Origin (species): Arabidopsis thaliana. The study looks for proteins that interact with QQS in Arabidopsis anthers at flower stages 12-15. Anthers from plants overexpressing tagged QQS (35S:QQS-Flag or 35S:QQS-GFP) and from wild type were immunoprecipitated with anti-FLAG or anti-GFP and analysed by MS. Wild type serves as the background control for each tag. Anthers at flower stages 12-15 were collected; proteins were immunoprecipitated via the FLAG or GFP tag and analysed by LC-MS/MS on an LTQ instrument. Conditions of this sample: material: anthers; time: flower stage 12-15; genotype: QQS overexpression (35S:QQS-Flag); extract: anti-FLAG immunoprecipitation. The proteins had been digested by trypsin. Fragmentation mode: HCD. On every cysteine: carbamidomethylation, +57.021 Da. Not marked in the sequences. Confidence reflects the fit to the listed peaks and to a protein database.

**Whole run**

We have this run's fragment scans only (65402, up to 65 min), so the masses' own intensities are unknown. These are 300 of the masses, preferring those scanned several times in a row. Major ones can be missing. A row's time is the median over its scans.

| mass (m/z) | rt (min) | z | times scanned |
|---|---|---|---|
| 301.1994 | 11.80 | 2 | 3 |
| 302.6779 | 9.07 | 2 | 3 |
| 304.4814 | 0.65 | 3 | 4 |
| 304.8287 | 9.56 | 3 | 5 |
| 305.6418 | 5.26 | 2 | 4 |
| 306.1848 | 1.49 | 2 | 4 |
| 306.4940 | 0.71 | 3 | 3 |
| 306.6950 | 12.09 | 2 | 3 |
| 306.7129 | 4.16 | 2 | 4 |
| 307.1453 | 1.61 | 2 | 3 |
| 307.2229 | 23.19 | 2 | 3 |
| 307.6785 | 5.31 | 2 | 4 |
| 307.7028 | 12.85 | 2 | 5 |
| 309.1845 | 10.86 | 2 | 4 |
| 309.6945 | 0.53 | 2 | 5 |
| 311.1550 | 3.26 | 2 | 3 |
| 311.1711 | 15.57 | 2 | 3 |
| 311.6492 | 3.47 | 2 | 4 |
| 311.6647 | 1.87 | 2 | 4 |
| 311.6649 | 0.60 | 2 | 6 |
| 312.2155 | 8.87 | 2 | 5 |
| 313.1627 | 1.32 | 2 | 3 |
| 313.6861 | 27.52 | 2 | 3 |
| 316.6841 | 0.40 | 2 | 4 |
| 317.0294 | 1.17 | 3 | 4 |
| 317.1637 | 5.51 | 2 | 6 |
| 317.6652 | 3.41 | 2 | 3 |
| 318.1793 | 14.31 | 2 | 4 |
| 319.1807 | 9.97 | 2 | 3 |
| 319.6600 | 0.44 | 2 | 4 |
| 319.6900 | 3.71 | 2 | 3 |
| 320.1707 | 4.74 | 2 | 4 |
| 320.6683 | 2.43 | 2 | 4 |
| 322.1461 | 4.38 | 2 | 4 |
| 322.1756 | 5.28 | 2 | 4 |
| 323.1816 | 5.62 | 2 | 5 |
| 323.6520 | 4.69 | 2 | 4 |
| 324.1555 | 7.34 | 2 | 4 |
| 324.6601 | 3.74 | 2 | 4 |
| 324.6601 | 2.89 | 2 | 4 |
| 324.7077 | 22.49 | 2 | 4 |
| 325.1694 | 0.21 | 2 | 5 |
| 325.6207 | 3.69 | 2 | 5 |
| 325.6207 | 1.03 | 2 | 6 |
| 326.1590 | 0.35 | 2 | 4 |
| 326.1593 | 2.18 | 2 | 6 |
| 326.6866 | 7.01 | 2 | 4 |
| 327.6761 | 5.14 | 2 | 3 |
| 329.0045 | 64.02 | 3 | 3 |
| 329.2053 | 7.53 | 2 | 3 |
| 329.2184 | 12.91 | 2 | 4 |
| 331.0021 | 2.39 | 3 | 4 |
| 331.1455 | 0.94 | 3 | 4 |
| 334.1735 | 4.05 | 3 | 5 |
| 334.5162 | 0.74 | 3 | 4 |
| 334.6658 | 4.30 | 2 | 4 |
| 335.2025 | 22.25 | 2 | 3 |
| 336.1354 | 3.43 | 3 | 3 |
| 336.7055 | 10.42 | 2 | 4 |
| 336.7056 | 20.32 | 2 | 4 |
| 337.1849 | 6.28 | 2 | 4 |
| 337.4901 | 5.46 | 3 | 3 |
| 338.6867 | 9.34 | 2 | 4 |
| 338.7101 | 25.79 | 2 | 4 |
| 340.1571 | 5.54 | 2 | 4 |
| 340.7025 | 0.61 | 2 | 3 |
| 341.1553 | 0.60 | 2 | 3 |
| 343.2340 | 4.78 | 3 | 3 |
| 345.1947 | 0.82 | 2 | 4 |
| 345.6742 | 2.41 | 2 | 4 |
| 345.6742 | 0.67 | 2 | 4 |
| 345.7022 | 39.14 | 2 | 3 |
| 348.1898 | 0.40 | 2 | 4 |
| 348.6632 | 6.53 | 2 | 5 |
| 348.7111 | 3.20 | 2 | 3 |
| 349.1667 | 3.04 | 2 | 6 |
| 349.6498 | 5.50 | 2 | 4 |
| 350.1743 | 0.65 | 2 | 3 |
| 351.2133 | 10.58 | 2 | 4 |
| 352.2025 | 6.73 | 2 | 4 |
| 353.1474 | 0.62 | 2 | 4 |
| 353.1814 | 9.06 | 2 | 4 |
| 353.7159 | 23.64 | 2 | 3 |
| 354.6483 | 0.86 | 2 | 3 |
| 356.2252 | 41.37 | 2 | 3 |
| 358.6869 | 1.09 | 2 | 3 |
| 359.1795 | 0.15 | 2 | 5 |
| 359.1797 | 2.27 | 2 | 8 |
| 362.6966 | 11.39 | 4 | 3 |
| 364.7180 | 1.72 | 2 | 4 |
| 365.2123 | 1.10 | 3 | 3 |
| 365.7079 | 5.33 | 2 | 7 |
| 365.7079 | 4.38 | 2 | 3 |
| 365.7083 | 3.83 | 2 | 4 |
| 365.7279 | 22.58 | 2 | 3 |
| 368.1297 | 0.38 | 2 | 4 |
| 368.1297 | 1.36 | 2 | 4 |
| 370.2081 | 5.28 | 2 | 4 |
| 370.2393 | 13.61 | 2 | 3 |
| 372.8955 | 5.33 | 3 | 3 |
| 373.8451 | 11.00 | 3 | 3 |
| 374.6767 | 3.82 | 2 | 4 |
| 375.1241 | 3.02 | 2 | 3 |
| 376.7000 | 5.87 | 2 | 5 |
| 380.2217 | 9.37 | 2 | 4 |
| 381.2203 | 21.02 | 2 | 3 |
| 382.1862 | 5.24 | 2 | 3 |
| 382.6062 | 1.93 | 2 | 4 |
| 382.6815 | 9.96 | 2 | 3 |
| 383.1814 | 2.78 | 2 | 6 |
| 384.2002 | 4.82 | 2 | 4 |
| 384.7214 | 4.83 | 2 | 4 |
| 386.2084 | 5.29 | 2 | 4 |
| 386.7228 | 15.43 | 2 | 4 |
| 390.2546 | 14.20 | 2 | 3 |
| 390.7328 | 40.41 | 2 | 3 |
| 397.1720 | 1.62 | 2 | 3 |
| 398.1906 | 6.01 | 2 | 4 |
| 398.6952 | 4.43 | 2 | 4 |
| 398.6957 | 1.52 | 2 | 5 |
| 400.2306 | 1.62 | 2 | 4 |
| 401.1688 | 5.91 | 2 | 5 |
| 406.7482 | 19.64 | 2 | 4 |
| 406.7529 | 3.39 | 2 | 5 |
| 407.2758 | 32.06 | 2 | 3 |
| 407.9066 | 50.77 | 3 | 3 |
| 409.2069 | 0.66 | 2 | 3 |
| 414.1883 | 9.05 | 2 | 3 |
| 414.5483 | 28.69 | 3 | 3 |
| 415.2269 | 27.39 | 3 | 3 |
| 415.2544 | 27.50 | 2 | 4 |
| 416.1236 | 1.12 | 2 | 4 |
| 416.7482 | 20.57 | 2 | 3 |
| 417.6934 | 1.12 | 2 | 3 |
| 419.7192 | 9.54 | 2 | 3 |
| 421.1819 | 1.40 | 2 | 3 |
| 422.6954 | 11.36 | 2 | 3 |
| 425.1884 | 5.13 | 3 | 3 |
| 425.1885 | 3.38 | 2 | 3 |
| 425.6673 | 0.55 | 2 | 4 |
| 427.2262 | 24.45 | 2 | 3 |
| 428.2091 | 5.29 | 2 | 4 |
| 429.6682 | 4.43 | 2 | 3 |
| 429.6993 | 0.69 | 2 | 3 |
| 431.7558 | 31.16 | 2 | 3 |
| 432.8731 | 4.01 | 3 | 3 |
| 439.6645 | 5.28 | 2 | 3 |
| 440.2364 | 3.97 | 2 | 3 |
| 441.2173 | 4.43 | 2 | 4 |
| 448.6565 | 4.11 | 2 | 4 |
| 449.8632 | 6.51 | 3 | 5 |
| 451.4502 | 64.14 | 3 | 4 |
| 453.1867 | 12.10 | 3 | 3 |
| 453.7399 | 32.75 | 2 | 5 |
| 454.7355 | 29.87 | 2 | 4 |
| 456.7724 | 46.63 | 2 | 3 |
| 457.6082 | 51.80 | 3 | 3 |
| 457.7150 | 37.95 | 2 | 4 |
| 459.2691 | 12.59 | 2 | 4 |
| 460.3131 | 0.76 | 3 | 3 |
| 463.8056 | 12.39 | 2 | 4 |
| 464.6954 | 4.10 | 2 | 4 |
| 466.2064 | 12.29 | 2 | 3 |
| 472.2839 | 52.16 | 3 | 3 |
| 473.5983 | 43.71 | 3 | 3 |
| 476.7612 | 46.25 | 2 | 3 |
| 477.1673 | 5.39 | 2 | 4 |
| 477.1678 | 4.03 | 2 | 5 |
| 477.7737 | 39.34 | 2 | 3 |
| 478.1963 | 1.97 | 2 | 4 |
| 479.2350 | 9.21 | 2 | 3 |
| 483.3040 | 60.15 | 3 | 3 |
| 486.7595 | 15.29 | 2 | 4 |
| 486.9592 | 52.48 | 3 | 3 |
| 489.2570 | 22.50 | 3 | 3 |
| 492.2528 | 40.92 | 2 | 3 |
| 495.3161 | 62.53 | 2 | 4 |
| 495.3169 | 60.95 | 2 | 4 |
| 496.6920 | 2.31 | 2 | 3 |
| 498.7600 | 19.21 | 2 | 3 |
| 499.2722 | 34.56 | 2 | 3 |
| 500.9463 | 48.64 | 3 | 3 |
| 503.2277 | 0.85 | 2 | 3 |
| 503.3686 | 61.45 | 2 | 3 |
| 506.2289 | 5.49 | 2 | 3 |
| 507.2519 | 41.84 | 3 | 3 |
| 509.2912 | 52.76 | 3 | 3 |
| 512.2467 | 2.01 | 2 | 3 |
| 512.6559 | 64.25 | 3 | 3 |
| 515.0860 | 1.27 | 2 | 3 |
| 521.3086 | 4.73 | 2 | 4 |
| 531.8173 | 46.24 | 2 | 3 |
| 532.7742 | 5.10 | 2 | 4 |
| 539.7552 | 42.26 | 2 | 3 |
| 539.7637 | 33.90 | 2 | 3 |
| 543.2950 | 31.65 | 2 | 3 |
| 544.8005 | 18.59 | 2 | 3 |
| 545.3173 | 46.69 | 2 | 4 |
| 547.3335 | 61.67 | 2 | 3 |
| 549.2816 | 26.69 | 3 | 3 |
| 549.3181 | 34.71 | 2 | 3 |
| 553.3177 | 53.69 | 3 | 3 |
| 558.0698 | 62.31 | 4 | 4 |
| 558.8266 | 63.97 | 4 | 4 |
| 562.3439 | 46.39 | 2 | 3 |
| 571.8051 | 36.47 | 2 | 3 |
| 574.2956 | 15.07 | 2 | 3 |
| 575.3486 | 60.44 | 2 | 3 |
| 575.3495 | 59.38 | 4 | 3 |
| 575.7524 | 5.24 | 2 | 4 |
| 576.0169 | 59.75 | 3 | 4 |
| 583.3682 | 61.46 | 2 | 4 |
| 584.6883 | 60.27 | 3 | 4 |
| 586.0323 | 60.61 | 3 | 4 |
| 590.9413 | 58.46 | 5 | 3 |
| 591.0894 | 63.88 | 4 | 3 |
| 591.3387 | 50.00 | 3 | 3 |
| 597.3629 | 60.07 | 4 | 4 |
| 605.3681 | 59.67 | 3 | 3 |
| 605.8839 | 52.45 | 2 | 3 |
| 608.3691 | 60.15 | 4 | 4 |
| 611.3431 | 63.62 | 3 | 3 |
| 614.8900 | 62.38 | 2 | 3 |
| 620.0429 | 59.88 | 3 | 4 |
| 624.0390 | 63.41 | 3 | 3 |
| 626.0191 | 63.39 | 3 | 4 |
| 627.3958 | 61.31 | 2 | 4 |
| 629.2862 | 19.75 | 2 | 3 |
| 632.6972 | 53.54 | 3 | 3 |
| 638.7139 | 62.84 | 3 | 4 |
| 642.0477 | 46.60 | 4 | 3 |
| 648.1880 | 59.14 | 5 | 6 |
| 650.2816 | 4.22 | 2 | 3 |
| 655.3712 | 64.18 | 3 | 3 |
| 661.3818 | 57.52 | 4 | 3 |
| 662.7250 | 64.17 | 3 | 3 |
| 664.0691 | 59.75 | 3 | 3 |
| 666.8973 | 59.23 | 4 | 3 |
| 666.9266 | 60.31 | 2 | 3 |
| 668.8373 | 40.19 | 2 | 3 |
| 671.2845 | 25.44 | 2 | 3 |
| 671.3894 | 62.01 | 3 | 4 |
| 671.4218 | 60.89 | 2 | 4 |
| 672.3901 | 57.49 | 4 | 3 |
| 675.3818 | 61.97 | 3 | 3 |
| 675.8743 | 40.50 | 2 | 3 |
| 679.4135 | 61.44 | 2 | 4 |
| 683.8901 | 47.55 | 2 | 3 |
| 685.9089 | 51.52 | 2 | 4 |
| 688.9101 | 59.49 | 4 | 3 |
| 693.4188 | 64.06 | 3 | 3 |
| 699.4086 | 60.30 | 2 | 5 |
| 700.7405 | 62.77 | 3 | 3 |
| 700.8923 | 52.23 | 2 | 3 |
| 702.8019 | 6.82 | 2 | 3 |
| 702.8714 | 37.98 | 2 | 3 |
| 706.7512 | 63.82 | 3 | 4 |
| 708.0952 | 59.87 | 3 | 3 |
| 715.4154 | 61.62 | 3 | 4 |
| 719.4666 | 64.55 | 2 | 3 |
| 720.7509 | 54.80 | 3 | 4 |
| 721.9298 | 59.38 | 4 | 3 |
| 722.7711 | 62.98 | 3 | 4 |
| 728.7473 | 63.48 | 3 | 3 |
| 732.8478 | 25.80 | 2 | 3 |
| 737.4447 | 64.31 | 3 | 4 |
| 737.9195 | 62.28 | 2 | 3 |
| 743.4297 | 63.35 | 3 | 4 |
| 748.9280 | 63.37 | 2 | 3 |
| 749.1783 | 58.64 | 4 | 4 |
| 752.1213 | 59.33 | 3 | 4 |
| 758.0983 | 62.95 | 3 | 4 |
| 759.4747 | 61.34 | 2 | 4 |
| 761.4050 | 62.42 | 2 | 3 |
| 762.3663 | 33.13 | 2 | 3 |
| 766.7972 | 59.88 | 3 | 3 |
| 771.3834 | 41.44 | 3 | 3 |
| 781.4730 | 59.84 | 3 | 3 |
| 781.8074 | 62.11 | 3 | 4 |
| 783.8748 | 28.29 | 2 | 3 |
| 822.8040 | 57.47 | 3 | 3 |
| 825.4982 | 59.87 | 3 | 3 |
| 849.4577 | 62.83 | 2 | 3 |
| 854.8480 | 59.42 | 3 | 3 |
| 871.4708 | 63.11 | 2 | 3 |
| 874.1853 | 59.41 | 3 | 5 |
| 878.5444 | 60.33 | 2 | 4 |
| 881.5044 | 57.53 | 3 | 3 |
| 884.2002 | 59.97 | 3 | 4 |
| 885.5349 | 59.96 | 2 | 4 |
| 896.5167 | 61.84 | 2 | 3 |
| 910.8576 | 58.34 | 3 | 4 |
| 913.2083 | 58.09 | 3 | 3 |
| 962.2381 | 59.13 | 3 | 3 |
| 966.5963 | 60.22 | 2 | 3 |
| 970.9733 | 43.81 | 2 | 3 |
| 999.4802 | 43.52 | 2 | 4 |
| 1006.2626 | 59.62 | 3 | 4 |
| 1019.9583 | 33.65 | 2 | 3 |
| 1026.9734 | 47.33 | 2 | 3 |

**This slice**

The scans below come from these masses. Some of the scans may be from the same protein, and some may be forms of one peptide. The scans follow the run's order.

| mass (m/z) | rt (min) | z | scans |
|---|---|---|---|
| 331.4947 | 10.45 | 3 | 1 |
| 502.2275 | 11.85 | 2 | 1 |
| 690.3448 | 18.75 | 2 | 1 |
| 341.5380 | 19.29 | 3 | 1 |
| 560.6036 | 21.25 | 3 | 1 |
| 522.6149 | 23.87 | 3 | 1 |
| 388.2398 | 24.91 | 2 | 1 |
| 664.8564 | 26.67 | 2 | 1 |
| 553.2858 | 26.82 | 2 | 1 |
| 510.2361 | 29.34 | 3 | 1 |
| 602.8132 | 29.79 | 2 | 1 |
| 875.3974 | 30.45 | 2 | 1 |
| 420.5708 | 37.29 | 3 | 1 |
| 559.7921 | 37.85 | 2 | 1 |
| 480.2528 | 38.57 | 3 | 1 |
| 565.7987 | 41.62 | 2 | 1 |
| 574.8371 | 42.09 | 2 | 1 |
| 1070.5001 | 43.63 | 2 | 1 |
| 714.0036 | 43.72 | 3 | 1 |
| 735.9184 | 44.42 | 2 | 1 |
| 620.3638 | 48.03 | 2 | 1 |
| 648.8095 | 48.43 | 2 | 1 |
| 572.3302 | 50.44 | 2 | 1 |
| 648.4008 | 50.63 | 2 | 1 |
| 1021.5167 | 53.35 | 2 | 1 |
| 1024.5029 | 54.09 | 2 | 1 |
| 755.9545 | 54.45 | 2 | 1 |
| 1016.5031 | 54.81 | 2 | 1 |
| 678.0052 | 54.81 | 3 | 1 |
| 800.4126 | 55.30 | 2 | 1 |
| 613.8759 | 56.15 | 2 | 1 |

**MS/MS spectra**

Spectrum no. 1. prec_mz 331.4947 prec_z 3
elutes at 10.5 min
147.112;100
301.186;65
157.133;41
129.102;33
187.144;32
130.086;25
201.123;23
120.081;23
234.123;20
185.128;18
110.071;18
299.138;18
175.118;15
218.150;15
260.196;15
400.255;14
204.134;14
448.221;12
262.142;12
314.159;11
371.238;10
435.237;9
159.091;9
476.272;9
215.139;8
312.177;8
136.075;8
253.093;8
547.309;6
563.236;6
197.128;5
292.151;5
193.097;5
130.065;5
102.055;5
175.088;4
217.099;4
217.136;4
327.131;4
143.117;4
Assignment: HDIEWHR
ID confidence: 75%
Protein: Nodulin/glutamine synthase-like protein (NODGS, F4J9A0), if the peptide is right
Peaks accounted for: 102.055 -> imm. E | 110.071 -> imm. H | 159.091 -> imm. W | 175.118 -> y1 | 253.093 -> b2 | 312.177 -> y2 | 314.159 -> y4++

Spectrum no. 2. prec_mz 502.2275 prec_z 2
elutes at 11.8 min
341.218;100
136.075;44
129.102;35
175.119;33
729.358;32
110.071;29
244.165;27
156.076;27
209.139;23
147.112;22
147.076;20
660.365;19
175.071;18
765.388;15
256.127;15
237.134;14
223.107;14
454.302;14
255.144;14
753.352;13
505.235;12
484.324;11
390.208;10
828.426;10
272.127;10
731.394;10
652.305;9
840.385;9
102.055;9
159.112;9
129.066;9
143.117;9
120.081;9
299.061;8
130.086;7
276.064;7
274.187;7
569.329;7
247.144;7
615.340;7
Assignment: YSTFDTNR
ID confidence: 99%
Protein: Nuclear transport factor 2B (NTF2B, Q9C7F5)
Peaks accounted for: 120.081 -> imm. F | 136.075 -> imm. Y | 175.119 -> y1 | 223.107 -> a2 | 390.208 -> y3 | 505.235 -> y4 | 652.305 -> y5 | 753.352 -> y6 | 840.385 -> y7

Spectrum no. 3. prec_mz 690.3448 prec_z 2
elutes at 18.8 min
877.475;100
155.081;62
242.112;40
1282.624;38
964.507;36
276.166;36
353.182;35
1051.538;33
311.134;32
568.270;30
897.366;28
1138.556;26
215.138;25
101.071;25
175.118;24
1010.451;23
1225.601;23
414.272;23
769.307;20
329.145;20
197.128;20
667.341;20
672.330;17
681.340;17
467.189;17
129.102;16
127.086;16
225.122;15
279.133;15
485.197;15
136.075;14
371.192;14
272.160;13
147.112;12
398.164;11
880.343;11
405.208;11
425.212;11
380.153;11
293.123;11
Assignment: PGSSSSPIVYETR
ID confidence: 99%
Protein: Protein transport protein SEC24 B (SEC24B, Q9M291)
Peaks accounted for: 127.086 -> a2 | 136.075 -> imm. Y | 155.081 -> b2 | 175.118 -> y1 | 242.112 -> b3 | 276.166 -> y2 | 311.134 -> b4-H2O | 329.145 -> b4 | 398.164 -> b5-H2O | 405.208 -> y3 | 485.197 -> b6-H2O | 568.270 -> y4 | 667.341 -> y5 | 681.340 -> p-H2O++ | 877.475 -> y7 | 964.507 -> y8 | 1051.538 -> y9 | 1225.601 -> y11 | 1282.624 -> y12

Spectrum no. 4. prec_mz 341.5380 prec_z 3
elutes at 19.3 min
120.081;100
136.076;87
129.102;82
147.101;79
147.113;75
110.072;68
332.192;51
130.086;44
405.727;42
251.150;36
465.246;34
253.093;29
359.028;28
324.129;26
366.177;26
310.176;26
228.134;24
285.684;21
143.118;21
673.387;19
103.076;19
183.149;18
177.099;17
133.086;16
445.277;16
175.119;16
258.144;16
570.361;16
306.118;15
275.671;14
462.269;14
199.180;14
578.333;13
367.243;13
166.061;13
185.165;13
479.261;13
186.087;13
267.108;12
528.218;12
Assignment: VLHDLLGQK
ID confidence: 99%
Protein: Nodulin/glutamine synthase-like protein (NODGS, F4J9A0)
Peaks accounted for: 110.072 -> imm. H | 129.102 -> y1-H2O | 130.086 -> y1-NH3 | 147.113 -> y1 | 185.165 -> a2 | 258.144 -> y2-NH3 | 332.192 -> y3 | 366.177 -> internal LHD | 405.727 -> y7++ | 445.277 -> y4 | 462.269 -> y8++ | 465.246 -> b4 | 479.261 -> internal LHDL | 578.333 -> b5 | 673.387 -> y6

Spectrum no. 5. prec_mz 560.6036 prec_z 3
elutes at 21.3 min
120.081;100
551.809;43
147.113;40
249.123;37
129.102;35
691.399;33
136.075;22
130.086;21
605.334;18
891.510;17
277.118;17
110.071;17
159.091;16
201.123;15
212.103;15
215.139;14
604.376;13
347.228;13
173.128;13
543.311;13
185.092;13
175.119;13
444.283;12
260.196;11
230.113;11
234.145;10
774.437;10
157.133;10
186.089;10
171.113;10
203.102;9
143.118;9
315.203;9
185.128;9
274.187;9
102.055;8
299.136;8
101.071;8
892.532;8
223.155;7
Assignment: FEEANEWSDKPTVK
ID confidence: 90%
Protein: Probable uridine nucleosidase 2 (URH2, Q8LAC4)
Peaks accounted for: 102.055 -> imm. E | 120.081 -> imm. F | 129.102 -> y1-H2O | 130.086 -> y1-NH3 | 147.113 -> y1 | 159.091 -> imm. W | 249.123 -> a2 | 277.118 -> b2 | 347.228 -> y3 | 444.283 -> y4 | 774.437 -> y7

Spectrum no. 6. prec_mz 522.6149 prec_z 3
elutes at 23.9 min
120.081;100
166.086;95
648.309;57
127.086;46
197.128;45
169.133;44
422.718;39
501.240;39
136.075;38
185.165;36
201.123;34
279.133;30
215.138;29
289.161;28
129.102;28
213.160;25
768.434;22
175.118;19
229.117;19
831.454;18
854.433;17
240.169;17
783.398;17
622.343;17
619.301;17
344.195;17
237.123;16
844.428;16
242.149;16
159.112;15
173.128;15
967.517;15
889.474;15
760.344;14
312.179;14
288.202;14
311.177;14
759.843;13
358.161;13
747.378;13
Assignment: VSGNLQLAGEEHALK
ID confidence: 60%
Protein: Nuclear transport factor 2B (NTF2B, Q9C7F5), if the peptide is right
Peaks accounted for: 129.102 -> y1-H2O | 159.112 -> a2 | 783.398 -> y7 | 854.433 -> y8 | 967.517 -> y9

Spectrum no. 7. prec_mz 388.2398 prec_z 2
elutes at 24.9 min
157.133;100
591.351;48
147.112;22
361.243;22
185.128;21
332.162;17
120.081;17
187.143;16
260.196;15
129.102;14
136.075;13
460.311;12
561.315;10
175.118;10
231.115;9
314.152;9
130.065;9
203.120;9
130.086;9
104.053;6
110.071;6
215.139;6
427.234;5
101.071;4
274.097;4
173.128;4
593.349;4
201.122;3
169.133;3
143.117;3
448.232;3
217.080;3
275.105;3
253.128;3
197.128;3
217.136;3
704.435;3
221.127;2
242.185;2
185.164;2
Assignment: AIMVTLK
ID confidence: 98%
Protein: Protein transport protein SEC24 B (SEC24B, Q9M291)
Peaks accounted for: 104.053 -> imm. M | 129.102 -> y1-H2O | 130.086 -> y1-NH3 | 147.112 -> y1 | 157.133 -> a2 | 173.128 -> internal VT-CO | 185.128 -> b2 | 187.143 -> internal TL-CO | 197.128 -> internal TL-H2O | 201.122 -> internal VT | 203.120 -> internal MV-CO | 215.139 -> internal TL | 231.115 -> internal MV | 242.185 -> y2-H2O | 260.196 -> y2 | 314.152 -> internal MVT-H2O | 332.162 -> internal MVT | 361.243 -> y3 | 460.311 -> y4 | 591.351 -> y5 | 704.435 -> y6

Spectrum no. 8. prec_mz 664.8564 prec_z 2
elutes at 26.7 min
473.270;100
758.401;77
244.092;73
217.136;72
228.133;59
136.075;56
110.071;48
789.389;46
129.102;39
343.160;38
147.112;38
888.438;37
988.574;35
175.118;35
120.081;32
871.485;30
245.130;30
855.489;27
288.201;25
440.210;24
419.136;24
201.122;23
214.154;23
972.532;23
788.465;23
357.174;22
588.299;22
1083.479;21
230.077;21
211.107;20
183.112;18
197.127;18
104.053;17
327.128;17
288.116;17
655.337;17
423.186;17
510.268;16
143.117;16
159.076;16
Assignment: LNETIGLDPSAAK
ID confidence: 99%
Protein: Alpha,alpha-trehalose-phosphate synthase [UDP-forming] 5 (TPS5, O23617)
Peaks accounted for: 129.102 -> y1-H2O | 147.112 -> y1 | 201.122 -> y2-NH3 | 211.107 -> b2-NH3 | 228.133 -> b2 | 357.174 -> b3 | 440.210 -> b4-H2O | 473.270 -> y5 | 588.299 -> y6 | 758.401 -> y8 | 871.485 -> y9 | 972.532 -> y10

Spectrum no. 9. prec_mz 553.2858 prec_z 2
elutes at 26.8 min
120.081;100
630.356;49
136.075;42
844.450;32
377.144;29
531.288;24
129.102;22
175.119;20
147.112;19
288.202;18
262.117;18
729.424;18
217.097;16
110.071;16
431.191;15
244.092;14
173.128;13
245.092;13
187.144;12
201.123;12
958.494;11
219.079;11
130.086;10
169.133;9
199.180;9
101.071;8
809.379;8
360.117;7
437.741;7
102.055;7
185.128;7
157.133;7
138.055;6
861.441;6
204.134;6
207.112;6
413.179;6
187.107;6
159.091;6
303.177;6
Assignment: FNDVVNEIR
ID confidence: 99%
Protein: Protein transport protein SEC24 B (SEC24B, Q9M291)
Peaks accounted for: 102.055 -> imm. E | 120.081 -> imm. F | 175.119 -> y1 | 244.092 -> internal NE | 245.092 -> b2-NH3 | 262.117 -> b2 | 288.202 -> y2 | 360.117 -> b3-NH3 | 377.144 -> b3 | 531.288 -> y4 | 630.356 -> y5 | 729.424 -> y6 | 844.450 -> y7 | 958.494 -> y8

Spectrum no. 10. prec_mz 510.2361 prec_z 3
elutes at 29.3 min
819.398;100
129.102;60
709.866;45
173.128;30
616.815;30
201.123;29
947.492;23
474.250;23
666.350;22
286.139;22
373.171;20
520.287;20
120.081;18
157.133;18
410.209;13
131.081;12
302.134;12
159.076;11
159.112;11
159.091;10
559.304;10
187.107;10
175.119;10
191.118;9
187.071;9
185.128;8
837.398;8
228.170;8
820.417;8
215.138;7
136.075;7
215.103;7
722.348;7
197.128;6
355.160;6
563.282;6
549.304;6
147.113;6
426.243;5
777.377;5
Assignment: SAADAWCHLDVQR
ID confidence: 60%
Protein: Probable acyl-activating enzyme 17, peroxisomal (AAE17, F4KBF3), if the peptide is right
Peaks accounted for: 131.081 -> a2 | 159.076 -> b2 | 159.091 -> imm. W | 175.119 -> y1

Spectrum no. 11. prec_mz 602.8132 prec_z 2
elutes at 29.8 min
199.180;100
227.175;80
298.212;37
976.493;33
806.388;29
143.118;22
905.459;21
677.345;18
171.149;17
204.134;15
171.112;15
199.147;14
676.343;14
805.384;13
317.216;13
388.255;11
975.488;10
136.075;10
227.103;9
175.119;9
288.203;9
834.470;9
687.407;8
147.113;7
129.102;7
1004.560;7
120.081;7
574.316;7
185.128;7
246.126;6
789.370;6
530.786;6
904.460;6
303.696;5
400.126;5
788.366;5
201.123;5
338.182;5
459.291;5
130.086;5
Assignment: SGPEFLVEQAK
ID confidence: 90%
Protein: Probable uridine nucleosidase 2 (URH2, Q8LAC4)
Peaks accounted for: 120.081 -> imm. F | 129.102 -> y1-H2O | 130.086 -> y1-NH3 | 147.113 -> y1 | 201.123 -> y2-NH3 | 530.786 -> y9++ | 574.316 -> y5 | 687.407 -> y6 | 834.470 -> y7

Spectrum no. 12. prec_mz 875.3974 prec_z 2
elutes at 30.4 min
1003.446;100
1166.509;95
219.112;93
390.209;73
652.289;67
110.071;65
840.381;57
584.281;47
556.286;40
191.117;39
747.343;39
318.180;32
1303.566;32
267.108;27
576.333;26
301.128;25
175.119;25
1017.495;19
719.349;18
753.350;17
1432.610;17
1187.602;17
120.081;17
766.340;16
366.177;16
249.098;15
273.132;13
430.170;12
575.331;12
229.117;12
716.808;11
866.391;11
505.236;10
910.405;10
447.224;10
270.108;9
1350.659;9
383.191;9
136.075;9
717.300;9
Against scan 2, the neutral mass is about 746.34 Da heavier. Shared peaks include scan 2's y1, y3, y4, y6 and y7.
Assignment: AFVEHYYSTFDTNR
ID confidence: 99%
Protein: Nuclear transport factor 2B (NTF2B, Q9C7F5)
Peaks accounted for: 110.071 -> imm. H | 120.081 -> imm. F | 136.075 -> imm. Y | 175.119 -> y1 | 191.117 -> a2 | 219.112 -> b2 | 229.117 -> internal VE | 249.098 -> internal EH-H2O | 267.108 -> internal EH | 273.132 -> internal HY-CO | 301.128 -> internal HY | 318.180 -> b3 | 366.177 -> internal VEH | 390.209 -> y3 | 430.170 -> internal EHY | 447.224 -> b4 | 505.236 -> y4 | 556.286 -> a5 | 584.281 -> b5 | 652.289 -> y10++ | 716.808 -> y11++ | 719.349 -> a6 | 747.343 -> b6 | 753.350 -> y6 | 766.340 -> y12++ | 840.381 -> y7 | 866.391 -> p-H2O++ | 910.405 -> b7 | 1003.446 -> y8 | 1166.509 -> y9 | 1303.566 -> y10 | 1432.610 -> y11

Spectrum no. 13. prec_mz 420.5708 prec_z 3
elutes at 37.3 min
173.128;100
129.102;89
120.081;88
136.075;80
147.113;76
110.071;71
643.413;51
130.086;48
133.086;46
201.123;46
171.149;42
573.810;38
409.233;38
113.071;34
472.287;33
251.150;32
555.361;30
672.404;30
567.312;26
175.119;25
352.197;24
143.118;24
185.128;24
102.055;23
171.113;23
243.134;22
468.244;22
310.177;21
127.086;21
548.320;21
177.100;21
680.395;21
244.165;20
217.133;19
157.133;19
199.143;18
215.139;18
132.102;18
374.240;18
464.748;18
Assignment: LSIEHIVSAYK
ID confidence: 99%
Protein: Alpha,alpha-trehalose-phosphate synthase [UDP-forming] 5 (TPS5, O23617)
Peaks accounted for: 102.055 -> imm. E | 110.071 -> imm. H | 129.102 -> y1-H2O | 130.086 -> y1-NH3 | 136.075 -> imm. Y | 147.113 -> y1 | 173.128 -> a2 | 201.123 -> b2 | 215.139 -> internal IE-CO | 243.134 -> internal IE | 251.150 -> internal HI | 310.177 -> y2 | 409.233 -> y7++ | 464.748 -> y8-H2O++ | 468.244 -> y4 | 567.312 -> y5 | 573.810 -> y10++ | 680.395 -> y6

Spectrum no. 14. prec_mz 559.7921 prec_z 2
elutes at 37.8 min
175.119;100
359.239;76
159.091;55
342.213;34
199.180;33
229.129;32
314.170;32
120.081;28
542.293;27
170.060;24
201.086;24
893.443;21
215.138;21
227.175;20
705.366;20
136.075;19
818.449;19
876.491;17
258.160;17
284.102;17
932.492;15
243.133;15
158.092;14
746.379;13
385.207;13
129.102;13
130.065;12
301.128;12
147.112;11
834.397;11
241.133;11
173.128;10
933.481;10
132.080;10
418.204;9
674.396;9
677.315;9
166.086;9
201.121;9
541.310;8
Assignment: WNITRPQGF
ID confidence: 85%
Protein: Protein transport protein SEC24 B (SEC24B, Q9M291) (or a close relative)
Peaks accounted for: 120.081 -> imm. F | 159.091 -> imm. W | 166.086 -> y1 | 284.102 -> b2-NH3 | 301.128 -> b2 | 705.366 -> y6 | 818.449 -> y7 | 932.492 -> y8

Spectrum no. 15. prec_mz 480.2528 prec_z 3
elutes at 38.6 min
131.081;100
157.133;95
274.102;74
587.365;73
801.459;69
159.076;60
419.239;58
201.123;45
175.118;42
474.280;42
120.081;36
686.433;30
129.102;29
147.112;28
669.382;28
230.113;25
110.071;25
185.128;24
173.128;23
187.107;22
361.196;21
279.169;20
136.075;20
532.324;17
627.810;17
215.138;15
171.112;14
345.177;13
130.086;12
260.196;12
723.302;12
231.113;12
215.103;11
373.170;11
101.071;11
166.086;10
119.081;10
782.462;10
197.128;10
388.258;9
Assignment: ALDNDQLHIPFR
ID confidence: 99%
Protein: Kinesin-like protein KIN-13A (KIN13A, Q940B8)
Peaks accounted for: 101.071 -> imm. Q | 110.071 -> imm. H | 120.081 -> imm. F | 157.133 -> a2 | 175.118 -> y1 | 185.128 -> b2 | 419.239 -> y3 | 532.324 -> y4 | 627.810 -> y10++ | 669.382 -> y5 | 782.462 -> y6

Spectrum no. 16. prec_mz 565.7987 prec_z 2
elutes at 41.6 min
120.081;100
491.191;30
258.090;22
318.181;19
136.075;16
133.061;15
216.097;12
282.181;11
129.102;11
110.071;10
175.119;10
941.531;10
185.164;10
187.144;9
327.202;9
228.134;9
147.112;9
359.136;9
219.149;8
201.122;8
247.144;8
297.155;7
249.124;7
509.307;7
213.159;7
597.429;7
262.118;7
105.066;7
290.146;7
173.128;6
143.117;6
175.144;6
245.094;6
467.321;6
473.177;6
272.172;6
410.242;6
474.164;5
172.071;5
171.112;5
Assignment: VLNLSIPCTN
ID confidence: 80%
Protein: Protein transport protein SEC24 B (SEC24B, Q9M291), if the peptide is right
Peaks accounted for: 133.061 -> y1 | 185.164 -> a2 | 213.159 -> b2 | 216.097 -> y2-H2O | 327.202 -> b3 | 359.136 -> internal PCT | 473.177 -> y4-H2O | 474.164 -> y4-NH3 | 491.191 -> y4 | 509.307 -> b5-H2O

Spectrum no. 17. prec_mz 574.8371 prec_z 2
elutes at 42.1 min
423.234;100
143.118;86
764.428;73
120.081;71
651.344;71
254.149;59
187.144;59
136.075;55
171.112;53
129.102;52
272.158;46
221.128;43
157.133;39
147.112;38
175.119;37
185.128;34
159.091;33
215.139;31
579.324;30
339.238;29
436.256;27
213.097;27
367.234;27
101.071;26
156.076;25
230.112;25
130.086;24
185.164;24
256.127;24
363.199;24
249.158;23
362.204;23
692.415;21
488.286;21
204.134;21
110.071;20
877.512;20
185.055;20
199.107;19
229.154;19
Assignment: GLTLLYNNLK
ID confidence: 99%
Protein: Probable uridine nucleosidase 2 (URH2, Q8LAC4)
Peaks accounted for: 129.102 -> y1-H2O | 130.086 -> y1-NH3 | 136.075 -> imm. Y | 143.118 -> a2 | 147.112 -> y1 | 171.112 -> b2 | 254.149 -> b3-H2O | 272.158 -> b3 | 367.234 -> b4-H2O | 488.286 -> y4 | 651.344 -> y5 | 764.428 -> y6 | 877.512 -> y7

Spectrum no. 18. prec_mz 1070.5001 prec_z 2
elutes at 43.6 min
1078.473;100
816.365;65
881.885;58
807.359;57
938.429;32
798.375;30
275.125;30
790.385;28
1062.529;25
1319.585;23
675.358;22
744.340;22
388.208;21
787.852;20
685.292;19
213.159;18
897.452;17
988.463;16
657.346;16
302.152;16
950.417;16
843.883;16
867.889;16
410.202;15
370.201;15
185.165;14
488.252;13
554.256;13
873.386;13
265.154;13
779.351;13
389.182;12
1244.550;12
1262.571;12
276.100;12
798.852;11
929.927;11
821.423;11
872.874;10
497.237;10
Assignment: HHISTVDCQPSGPASGMLVF
ID confidence: 99%
Protein: Nuclear transport factor 2B (NTF2B, Q9C7F5)
Peaks accounted for: 185.165 -> internal LV-CO | 213.159 -> internal LV | 265.154 -> y2 | 275.125 -> b2 | 276.100 -> internal SGM | 302.152 -> internal GML | 370.201 -> b3-H2O | 388.208 -> b3 | 410.202 -> internal PSGPA | 497.237 -> internal PSGPAS | 657.346 -> b6-H2O | 675.358 -> b6 | 744.340 -> b14++ | 787.852 -> b15++ | 790.385 -> b7 | 807.359 -> b16-H2O++ | 816.365 -> b16++ | 821.423 -> y8 | 872.874 -> b17-H2O++ | 881.885 -> b17++ | 938.429 -> b18++ | 950.417 -> b8 | 1062.529 -> y11 | 1078.473 -> b9 | 1244.550 -> b11-H2O | 1319.585 -> b12

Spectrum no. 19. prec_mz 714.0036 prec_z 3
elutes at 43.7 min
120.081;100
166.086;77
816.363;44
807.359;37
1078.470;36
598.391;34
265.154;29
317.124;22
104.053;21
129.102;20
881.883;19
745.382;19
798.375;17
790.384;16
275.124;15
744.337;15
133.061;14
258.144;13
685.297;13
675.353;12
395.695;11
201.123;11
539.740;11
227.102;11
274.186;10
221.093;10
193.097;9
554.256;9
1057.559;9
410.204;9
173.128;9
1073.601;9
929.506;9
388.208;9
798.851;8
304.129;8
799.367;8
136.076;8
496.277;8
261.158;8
Same neutral mass as scan 18, at another charge and at about the same time. Recurring here: that scan's b3, b6, b7, b9, b14++, b16++, b17++ and y2.
Assignment: HHISTVDCQPSGPASGMLVF
ID confidence: 99%
Protein: Nuclear transport factor 2B (NTF2B, Q9C7F5)
Peaks accounted for: 104.053 -> imm. M | 120.081 -> imm. F | 166.086 -> y1 | 173.128 -> internal IS-CO | 201.123 -> internal IS | 265.154 -> y2 | 275.124 -> b2 | 388.208 -> b3 | 395.695 -> b7++ | 410.204 -> internal PSGPA | 539.740 -> b9++ | 675.353 -> b6 | 744.337 -> b14++ | 790.384 -> b7 | 807.359 -> b16-H2O++ | 816.363 -> b16++ | 881.883 -> b17++ | 1078.470 -> b9

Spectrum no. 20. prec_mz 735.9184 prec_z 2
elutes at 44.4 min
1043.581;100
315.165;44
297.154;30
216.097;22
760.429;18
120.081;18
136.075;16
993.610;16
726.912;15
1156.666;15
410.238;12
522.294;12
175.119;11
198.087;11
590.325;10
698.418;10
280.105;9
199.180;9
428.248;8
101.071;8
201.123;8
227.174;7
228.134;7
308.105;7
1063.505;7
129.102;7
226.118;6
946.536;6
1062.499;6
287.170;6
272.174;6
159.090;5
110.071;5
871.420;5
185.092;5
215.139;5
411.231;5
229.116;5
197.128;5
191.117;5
Assignment: QSVLPSVGIGALSSR
ID confidence: 99%
Protein: Protein transport protein SEC24 B (SEC24B, Q9M291)
Peaks accounted for: 101.071 -> a1 | 175.119 -> y1 | 185.092 -> internal PS | 198.087 -> b2-H2O | 201.123 -> internal LS | 216.097 -> b2 | 228.134 -> internal GIG | 287.170 -> a3 | 297.154 -> b3-H2O | 315.165 -> b3 | 410.238 -> b4-H2O | 428.248 -> b4 | 522.294 -> y11++ | 590.325 -> y6 | 726.912 -> p-H2O++ | 760.429 -> y8 | 946.536 -> y10 | 1043.581 -> y11 | 1156.666 -> y12

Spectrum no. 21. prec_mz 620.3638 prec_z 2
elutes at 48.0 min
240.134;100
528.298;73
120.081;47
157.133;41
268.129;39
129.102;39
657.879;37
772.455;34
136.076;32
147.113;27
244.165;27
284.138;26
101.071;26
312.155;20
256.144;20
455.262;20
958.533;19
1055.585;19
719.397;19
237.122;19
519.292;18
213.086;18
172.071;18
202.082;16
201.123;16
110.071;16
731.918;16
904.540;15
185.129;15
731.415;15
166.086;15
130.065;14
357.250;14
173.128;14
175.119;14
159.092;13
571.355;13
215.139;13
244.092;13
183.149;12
Assignment: AIPWTNISPLK
ID confidence: 90%
Protein: Probable acyl-activating enzyme 17, peroxisomal (AAE17, F4KBF3)
Peaks accounted for: 129.102 -> y1-H2O | 147.113 -> y1 | 157.133 -> a2 | 159.092 -> imm. W | 185.129 -> b2 | 357.250 -> y3 | 519.292 -> y9-H2O++ | 528.298 -> y9++ | 772.455 -> y7 | 958.533 -> y8 | 1055.585 -> y9

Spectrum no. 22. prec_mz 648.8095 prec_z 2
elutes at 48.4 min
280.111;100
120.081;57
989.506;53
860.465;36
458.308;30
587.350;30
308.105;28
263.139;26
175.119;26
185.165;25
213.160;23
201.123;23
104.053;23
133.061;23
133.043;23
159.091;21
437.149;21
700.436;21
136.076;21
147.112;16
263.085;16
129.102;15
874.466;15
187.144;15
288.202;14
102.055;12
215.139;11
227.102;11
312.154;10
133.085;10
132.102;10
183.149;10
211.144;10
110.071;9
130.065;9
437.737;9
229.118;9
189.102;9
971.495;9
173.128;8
Assignment: CFECLEGILR
ID confidence: 99%
Protein: Cysteine-rich repeat secretory protein 29 (CRRSP29, Q9LRK8) (or a close relative)
Peaks accounted for: 102.055 -> imm. E | 120.081 -> imm. F | 133.043 -> a1 | 175.119 -> y1 | 280.111 -> a2 | 288.202 -> y2 | 308.105 -> b2 | 437.149 -> b3 | 458.308 -> y4 | 587.350 -> y5 | 700.436 -> y6 | 860.465 -> y7 | 971.495 -> y8-H2O | 989.506 -> y8

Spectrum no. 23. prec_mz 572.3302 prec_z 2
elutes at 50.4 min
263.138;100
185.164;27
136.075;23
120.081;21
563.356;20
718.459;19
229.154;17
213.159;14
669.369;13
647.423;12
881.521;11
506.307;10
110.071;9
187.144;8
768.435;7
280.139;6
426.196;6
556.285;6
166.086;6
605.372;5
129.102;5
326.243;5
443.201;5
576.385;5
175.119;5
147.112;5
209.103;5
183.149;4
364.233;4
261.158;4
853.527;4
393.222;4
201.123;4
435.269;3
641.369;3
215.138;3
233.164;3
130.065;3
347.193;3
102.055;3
Assignment: IVLLHAAYPF
ID confidence: 99%
Protein: Nodulin/glutamine synthase-like protein (NODGS, F4J9A0)
Peaks accounted for: 110.071 -> imm. H | 120.081 -> imm. F | 136.075 -> imm. Y | 166.086 -> y1 | 185.164 -> a2 | 209.103 -> internal HA | 213.159 -> b2 | 263.138 -> y2 | 280.139 -> internal HAA | 326.243 -> b3 | 364.233 -> internal LLH | 393.222 -> internal LHAA | 435.269 -> internal LLHA | 443.201 -> internal HAAY | 576.385 -> b5 | 647.423 -> b6 | 718.459 -> b7 | 853.527 -> a8 | 881.521 -> b8

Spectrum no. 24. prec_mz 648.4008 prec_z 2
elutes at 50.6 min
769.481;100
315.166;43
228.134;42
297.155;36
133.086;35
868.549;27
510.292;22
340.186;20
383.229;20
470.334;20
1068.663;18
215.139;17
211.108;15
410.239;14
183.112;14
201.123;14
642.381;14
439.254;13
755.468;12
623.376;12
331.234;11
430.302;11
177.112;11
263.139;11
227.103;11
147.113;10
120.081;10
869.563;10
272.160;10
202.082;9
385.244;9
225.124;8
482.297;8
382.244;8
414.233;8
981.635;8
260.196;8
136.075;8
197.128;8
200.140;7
Assignment: LNSLVPEIVALK
ID confidence: 99%
Protein: Nodulin/glutamine synthase-like protein (NODGS, F4J9A0)
Peaks accounted for: 147.113 -> y1 | 183.112 -> internal SL-H2O | 197.128 -> internal VP | 200.140 -> a2 | 201.123 -> internal SL | 202.082 -> internal NS | 211.108 -> b2-NH3 | 227.103 -> internal PE | 228.134 -> b2 | 260.196 -> y2 | 297.155 -> b3-H2O | 315.166 -> b3 | 331.234 -> y3 | 340.186 -> internal PEI | 385.244 -> y7++ | 410.239 -> b4-H2O | 414.233 -> internal NSLV | 430.302 -> y4 | 439.254 -> internal LVPE | 510.292 -> b5-NH3 | 623.376 -> internal PEIVAL | 769.481 -> y7 | 868.549 -> y8 | 981.635 -> y9 | 1068.663 -> y10

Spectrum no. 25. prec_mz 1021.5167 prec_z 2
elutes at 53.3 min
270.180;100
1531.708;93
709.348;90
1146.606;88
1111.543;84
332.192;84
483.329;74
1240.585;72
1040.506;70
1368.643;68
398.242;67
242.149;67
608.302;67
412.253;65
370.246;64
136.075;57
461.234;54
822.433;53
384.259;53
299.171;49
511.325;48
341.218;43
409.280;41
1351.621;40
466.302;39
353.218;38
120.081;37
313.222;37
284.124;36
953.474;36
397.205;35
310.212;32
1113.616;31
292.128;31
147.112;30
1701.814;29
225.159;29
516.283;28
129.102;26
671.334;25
Assignment: VGLAGLYQEASMLTFEGQK
ID confidence: 99%
Protein: Nuclear transport factor 2B (NTF2B, Q9C7F5)
Peaks accounted for: 120.081 -> imm. F | 129.102 -> a2 | 136.075 -> imm. Y | 147.112 -> y1 | 242.149 -> internal GLA | 270.180 -> b3 | 292.128 -> internal YQ | 299.171 -> internal GLAG | 313.222 -> a4 | 332.192 -> y3 | 341.218 -> b4 | 370.246 -> a5 | 398.242 -> b5 | 461.234 -> y4 | 483.329 -> a6 | 511.325 -> b6 | 608.302 -> y5 | 709.348 -> y6 | 822.433 -> y7 | 953.474 -> y8 | 1040.506 -> y9 | 1111.543 -> y10 | 1240.585 -> y11 | 1351.621 -> y12-NH3 | 1368.643 -> y12 | 1531.708 -> y13 | 1701.814 -> y15

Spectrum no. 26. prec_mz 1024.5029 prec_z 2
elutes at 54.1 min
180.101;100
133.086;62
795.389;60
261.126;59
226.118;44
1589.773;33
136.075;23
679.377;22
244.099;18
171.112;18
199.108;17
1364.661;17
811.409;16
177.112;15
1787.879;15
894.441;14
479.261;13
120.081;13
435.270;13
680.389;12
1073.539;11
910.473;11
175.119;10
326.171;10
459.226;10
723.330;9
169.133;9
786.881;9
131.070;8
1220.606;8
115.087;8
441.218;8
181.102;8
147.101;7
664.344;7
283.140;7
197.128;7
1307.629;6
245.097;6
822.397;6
Assignment: LM[+15.9949]PTPQGSFYVFNDIFR
ID confidence: 99%
Protein: Nuclear transport factor 2B (NTF2B, Q9C7F5)
Peaks accounted for: 120.081 -> imm. F | 136.075 -> imm. Y | 171.112 -> internal PT-CO | 175.119 -> y1 | 197.128 -> b2-CH4SO | 199.108 -> internal PT | 226.118 -> internal PQ | 245.097 -> internal M[+15.9949]P | 261.126 -> b2 | 283.140 -> internal PQG | 435.270 -> y3 | 441.218 -> b4-H2O | 459.226 -> b4 | 664.344 -> y5 | 786.881 -> y13-NH3++ | 795.389 -> y13++ | 811.409 -> y6 | 894.441 -> y15++ | 910.473 -> y7 | 1073.539 -> y8 | 1220.606 -> y9 | 1307.629 -> y10 | 1364.661 -> y11 | 1589.773 -> y13 | 1787.879 -> y15

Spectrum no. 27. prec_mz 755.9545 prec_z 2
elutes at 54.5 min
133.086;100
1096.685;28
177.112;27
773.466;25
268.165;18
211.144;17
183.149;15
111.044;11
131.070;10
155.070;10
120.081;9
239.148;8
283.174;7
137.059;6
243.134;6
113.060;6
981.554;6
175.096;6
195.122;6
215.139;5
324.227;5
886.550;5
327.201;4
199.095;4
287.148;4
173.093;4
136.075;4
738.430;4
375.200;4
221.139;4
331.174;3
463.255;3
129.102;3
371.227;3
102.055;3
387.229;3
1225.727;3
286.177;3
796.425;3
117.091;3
Assignment: ATIEPIIPIIFQR
ID confidence: 90%
Protein: Kinesin-like protein KIN-13A (KIN13A, Q940B8)
Peaks accounted for: 102.055 -> imm. E | 120.081 -> imm. F | 173.093 -> b2 | 268.165 -> b3-H2O | 286.177 -> b3 | 324.227 -> internal PII | 773.466 -> y6 | 886.550 -> y7 | 1096.685 -> y9 | 1225.727 -> y10

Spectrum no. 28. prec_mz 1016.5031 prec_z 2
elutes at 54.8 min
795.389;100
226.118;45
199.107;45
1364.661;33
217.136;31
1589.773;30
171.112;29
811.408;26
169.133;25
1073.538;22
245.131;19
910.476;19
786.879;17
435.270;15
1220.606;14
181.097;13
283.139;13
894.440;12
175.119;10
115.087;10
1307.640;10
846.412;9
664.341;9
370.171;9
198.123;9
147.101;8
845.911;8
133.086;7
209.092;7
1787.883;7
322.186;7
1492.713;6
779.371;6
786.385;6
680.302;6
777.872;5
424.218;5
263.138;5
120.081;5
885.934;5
Relative to scan 26, this peptide measures about 16.00 Da lighter. Recurring here: that scan's y8, y9, y10, y11, y13, y13++, y15 and y15++. Shifted by that mass: that scan's b2 to 245.131.
Assignment: LMPTPQGSFYVFNDIFR
ID confidence: 99%
Protein: Nuclear transport factor 2B (NTF2B, Q9C7F5)
Peaks accounted for: 120.081 -> imm. F | 171.112 -> internal PT-CO | 175.119 -> y1 | 181.097 -> internal PT-H2O | 198.123 -> internal PQ-CO | 199.107 -> internal PT | 217.136 -> a2 | 226.118 -> internal PQ | 245.131 -> b2 | 263.138 -> internal YV | 283.139 -> internal PQG | 322.186 -> y2 | 370.171 -> internal PQGS | 424.218 -> internal PTPQ | 435.270 -> y3 | 664.341 -> y5 | 680.302 -> internal PQGSFY | 786.385 -> y13-H2O++ | 786.879 -> y13-NH3++ | 795.389 -> y13++ | 811.408 -> y6 | 845.911 -> y14++ | 846.412 -> y14++ isotope | 885.934 -> y15-NH3++ | 894.440 -> y15++ | 910.476 -> y7 | 1073.538 -> y8 | 1220.606 -> y9 | 1307.640 -> y10 | 1364.661 -> y11 | 1492.713 -> y12 | 1589.773 -> y13 | 1787.883 -> y15

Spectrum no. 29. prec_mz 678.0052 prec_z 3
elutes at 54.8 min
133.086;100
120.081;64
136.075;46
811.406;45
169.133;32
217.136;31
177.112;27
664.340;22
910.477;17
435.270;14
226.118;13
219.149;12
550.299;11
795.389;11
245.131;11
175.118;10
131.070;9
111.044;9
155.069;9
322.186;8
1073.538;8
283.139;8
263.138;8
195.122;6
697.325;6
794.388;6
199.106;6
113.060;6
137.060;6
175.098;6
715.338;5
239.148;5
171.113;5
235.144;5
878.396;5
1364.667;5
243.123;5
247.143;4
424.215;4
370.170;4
Same neutral mass as scan 28, in a different charge state and at about the same time. Recurring here: scan 28's y2, y3, y5, y6, y7, y8, y11 and y13++.
Assignment: LMPTPQGSFYVFNDIFR
ID confidence: 99%
Protein: Nuclear transport factor 2B (NTF2B, Q9C7F5)
Peaks accounted for: 120.081 -> imm. F | 136.075 -> imm. Y | 171.113 -> internal PT-CO | 175.118 -> y1 | 199.106 -> internal PT | 217.136 -> a2 | 219.149 -> internal VF-CO | 226.118 -> internal PQ | 235.144 -> internal YV-CO | 245.131 -> b2 | 247.143 -> internal VF | 263.138 -> internal YV | 283.139 -> internal PQG | 322.186 -> y2 | 370.170 -> internal PQGS | 424.215 -> internal PTPQ | 435.270 -> y3 | 550.299 -> y4 | 664.340 -> y5 | 794.388 -> b8-H2O | 795.389 -> y13++ | 811.406 -> y6 | 910.477 -> y7 | 1073.538 -> y8 | 1364.667 -> y11

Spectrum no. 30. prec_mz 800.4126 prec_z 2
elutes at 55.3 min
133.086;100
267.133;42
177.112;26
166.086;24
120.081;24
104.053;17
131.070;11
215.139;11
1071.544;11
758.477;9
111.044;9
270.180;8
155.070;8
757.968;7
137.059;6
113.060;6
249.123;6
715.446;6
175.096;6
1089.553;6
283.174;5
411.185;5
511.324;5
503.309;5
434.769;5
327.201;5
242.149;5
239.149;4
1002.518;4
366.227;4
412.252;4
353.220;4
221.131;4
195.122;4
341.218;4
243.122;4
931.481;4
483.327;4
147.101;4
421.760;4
Against scan 25, this peptide measures about 442.21 Da lighter. Recurring here: scan 25's b3, b4 and b6. Moved by the same mass: scan 25's y6 to 267.133 (y2 here).
Assignment: VGLAGLYQEASMLTF
ID confidence: 99%
Protein: Nuclear transport factor 2B (NTF2B, Q9C7F5)
Peaks accounted for: 104.053 -> imm. M | 120.081 -> imm. F | 166.086 -> y1 | 242.149 -> internal GLA | 249.123 -> y2-H2O | 267.133 -> y2 | 270.180 -> b3 | 341.218 -> b4 | 483.327 -> a6 | 511.324 -> b6 | 931.481 -> b9 | 1002.518 -> b10 | 1071.544 -> b11-H2O | 1089.553 -> b11

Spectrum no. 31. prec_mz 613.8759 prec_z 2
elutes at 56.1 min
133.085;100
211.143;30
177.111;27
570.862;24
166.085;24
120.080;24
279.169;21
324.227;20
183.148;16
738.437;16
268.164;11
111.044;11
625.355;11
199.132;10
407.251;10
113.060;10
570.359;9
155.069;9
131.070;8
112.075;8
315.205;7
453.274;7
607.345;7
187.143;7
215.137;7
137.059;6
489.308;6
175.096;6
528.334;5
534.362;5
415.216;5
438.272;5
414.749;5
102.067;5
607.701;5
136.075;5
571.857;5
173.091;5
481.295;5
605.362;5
Assignment: ATIEPIIPIIF
ID confidence: 99%
Protein: Kinesin-like protein KIN-13A (KIN13A, Q940B8)
Peaks accounted for: 120.080 -> imm. F | 166.085 -> y1 | 173.091 -> b2 | 268.164 -> b3-H2O | 279.169 -> y2 | 324.227 -> internal PII | 415.216 -> b4 | 489.308 -> y4 | 534.362 -> internal PIIPI | 605.362 -> p-NH3++ | 607.345 -> b6-H2O | 625.355 -> b6 | 738.437 -> b7

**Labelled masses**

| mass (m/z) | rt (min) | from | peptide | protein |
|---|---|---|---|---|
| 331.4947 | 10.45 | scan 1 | HDIEWHR (uncertain) | NODGS, if the peptide is right |
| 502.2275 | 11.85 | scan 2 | YSTFDTNR | NTF2B |
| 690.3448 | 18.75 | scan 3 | PGSSSSPIVYETR | SEC24B |
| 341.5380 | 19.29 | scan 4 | VLHDLLGQK | NODGS |
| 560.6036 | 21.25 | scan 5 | FEEANEWSDKPTVK | URH2 |
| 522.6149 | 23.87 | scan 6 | VSGNLQLAGEEHALK (uncertain) | NTF2B, if the peptide is right |
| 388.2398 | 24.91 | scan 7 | AIMVTLK | SEC24B |
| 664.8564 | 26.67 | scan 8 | LNETIGLDPSAAK | TPS5 |
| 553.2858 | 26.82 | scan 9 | FNDVVNEIR | SEC24B |
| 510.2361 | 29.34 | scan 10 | SAADAWCHLDVQR (uncertain) | AAE17, if the peptide is right |
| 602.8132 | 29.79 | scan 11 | SGPEFLVEQAK | URH2 |
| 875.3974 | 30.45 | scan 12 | AFVEHYYSTFDTNR | NTF2B |
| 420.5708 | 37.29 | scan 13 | LSIEHIVSAYK | TPS5 |
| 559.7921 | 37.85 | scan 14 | WNITRPQGF | SEC24B (or a close relative) |
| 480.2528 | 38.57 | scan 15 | ALDNDQLHIPFR | KIN13A |
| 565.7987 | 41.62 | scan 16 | VLNLSIPCTN (uncertain) | SEC24B, if the peptide is right |
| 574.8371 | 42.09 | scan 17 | GLTLLYNNLK | URH2 |
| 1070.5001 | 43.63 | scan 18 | HHISTVDCQPSGPASGMLVF | NTF2B |
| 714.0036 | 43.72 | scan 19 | HHISTVDCQPSGPASGMLVF | NTF2B |
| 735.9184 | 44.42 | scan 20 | QSVLPSVGIGALSSR | SEC24B |
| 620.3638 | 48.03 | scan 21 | AIPWTNISPLK | AAE17 |
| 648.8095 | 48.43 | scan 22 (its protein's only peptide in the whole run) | CFECLEGILR | CRRSP29 (or a close relative) (rests on one peptide) |
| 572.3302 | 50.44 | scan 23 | IVLLHAAYPF | NODGS |
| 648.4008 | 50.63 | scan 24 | LNSLVPEIVALK | NODGS |
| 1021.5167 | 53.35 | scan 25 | VGLAGLYQEASMLTFEGQK | NTF2B |
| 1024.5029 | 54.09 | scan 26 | LM[+15.9949]PTPQGSFYVFNDIFR | NTF2B |
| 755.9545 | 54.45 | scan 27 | ATIEPIIPIIFQR | KIN13A |
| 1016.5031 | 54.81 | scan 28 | LMPTPQGSFYVFNDIFR | NTF2B |
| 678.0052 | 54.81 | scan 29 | LMPTPQGSFYVFNDIFR | NTF2B |
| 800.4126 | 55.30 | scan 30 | VGLAGLYQEASMLTF | NTF2B |
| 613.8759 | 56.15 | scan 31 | ATIEPIIPIIF | KIN13A |

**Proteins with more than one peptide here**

- Scans 2, 12, 18, 19, 25, 26, 28, 29 and 30: 6 peptides of Nuclear transport factor 2B (NTF2B, Q9C7F5). These scans cover residues 12-44, 65-84 and 106-122 of its 126 residues. Scan 6 may belong here too.
- Scans 3, 7, 9, 14 and 20: 5 peptides of Protein transport protein SEC24 B (SEC24B, Q9M291). These scans cover residues 342-354, 642-656, 743-751, 790-796 and 1034-1042 of its 1096 residues. 1 of the peptides could also come from a close relative. Scan 16 may belong here too.
- Scans 4, 23 and 24: 3 peptides of Nodulin/glutamine synthase-like protein (NODGS, F4J9A0). These scans cover residues 169-180, 275-284 and 814-822 of its 852 residues. Scan 1 may belong here too.
- Scans 5, 11 and 17: 3 peptides of Probable uridine nucleosidase 2 (URH2, Q8LAC4). These scans cover residues 109-119, 277-286 and 288-301 of its 322 residues.
- Scans 8 and 13: 2 peptides of Alpha,alpha-trehalose-phosphate synthase [UDP-forming] 5 (TPS5, O23617). These scans cover residues 460-472 and 577-587 of its 862 residues.
- Scans 15, 27 and 31: 3 peptides of Kinesin-like protein KIN-13A (KIN13A, Q940B8). These scans cover residues 261-273 and 468-479 of its 794 residues.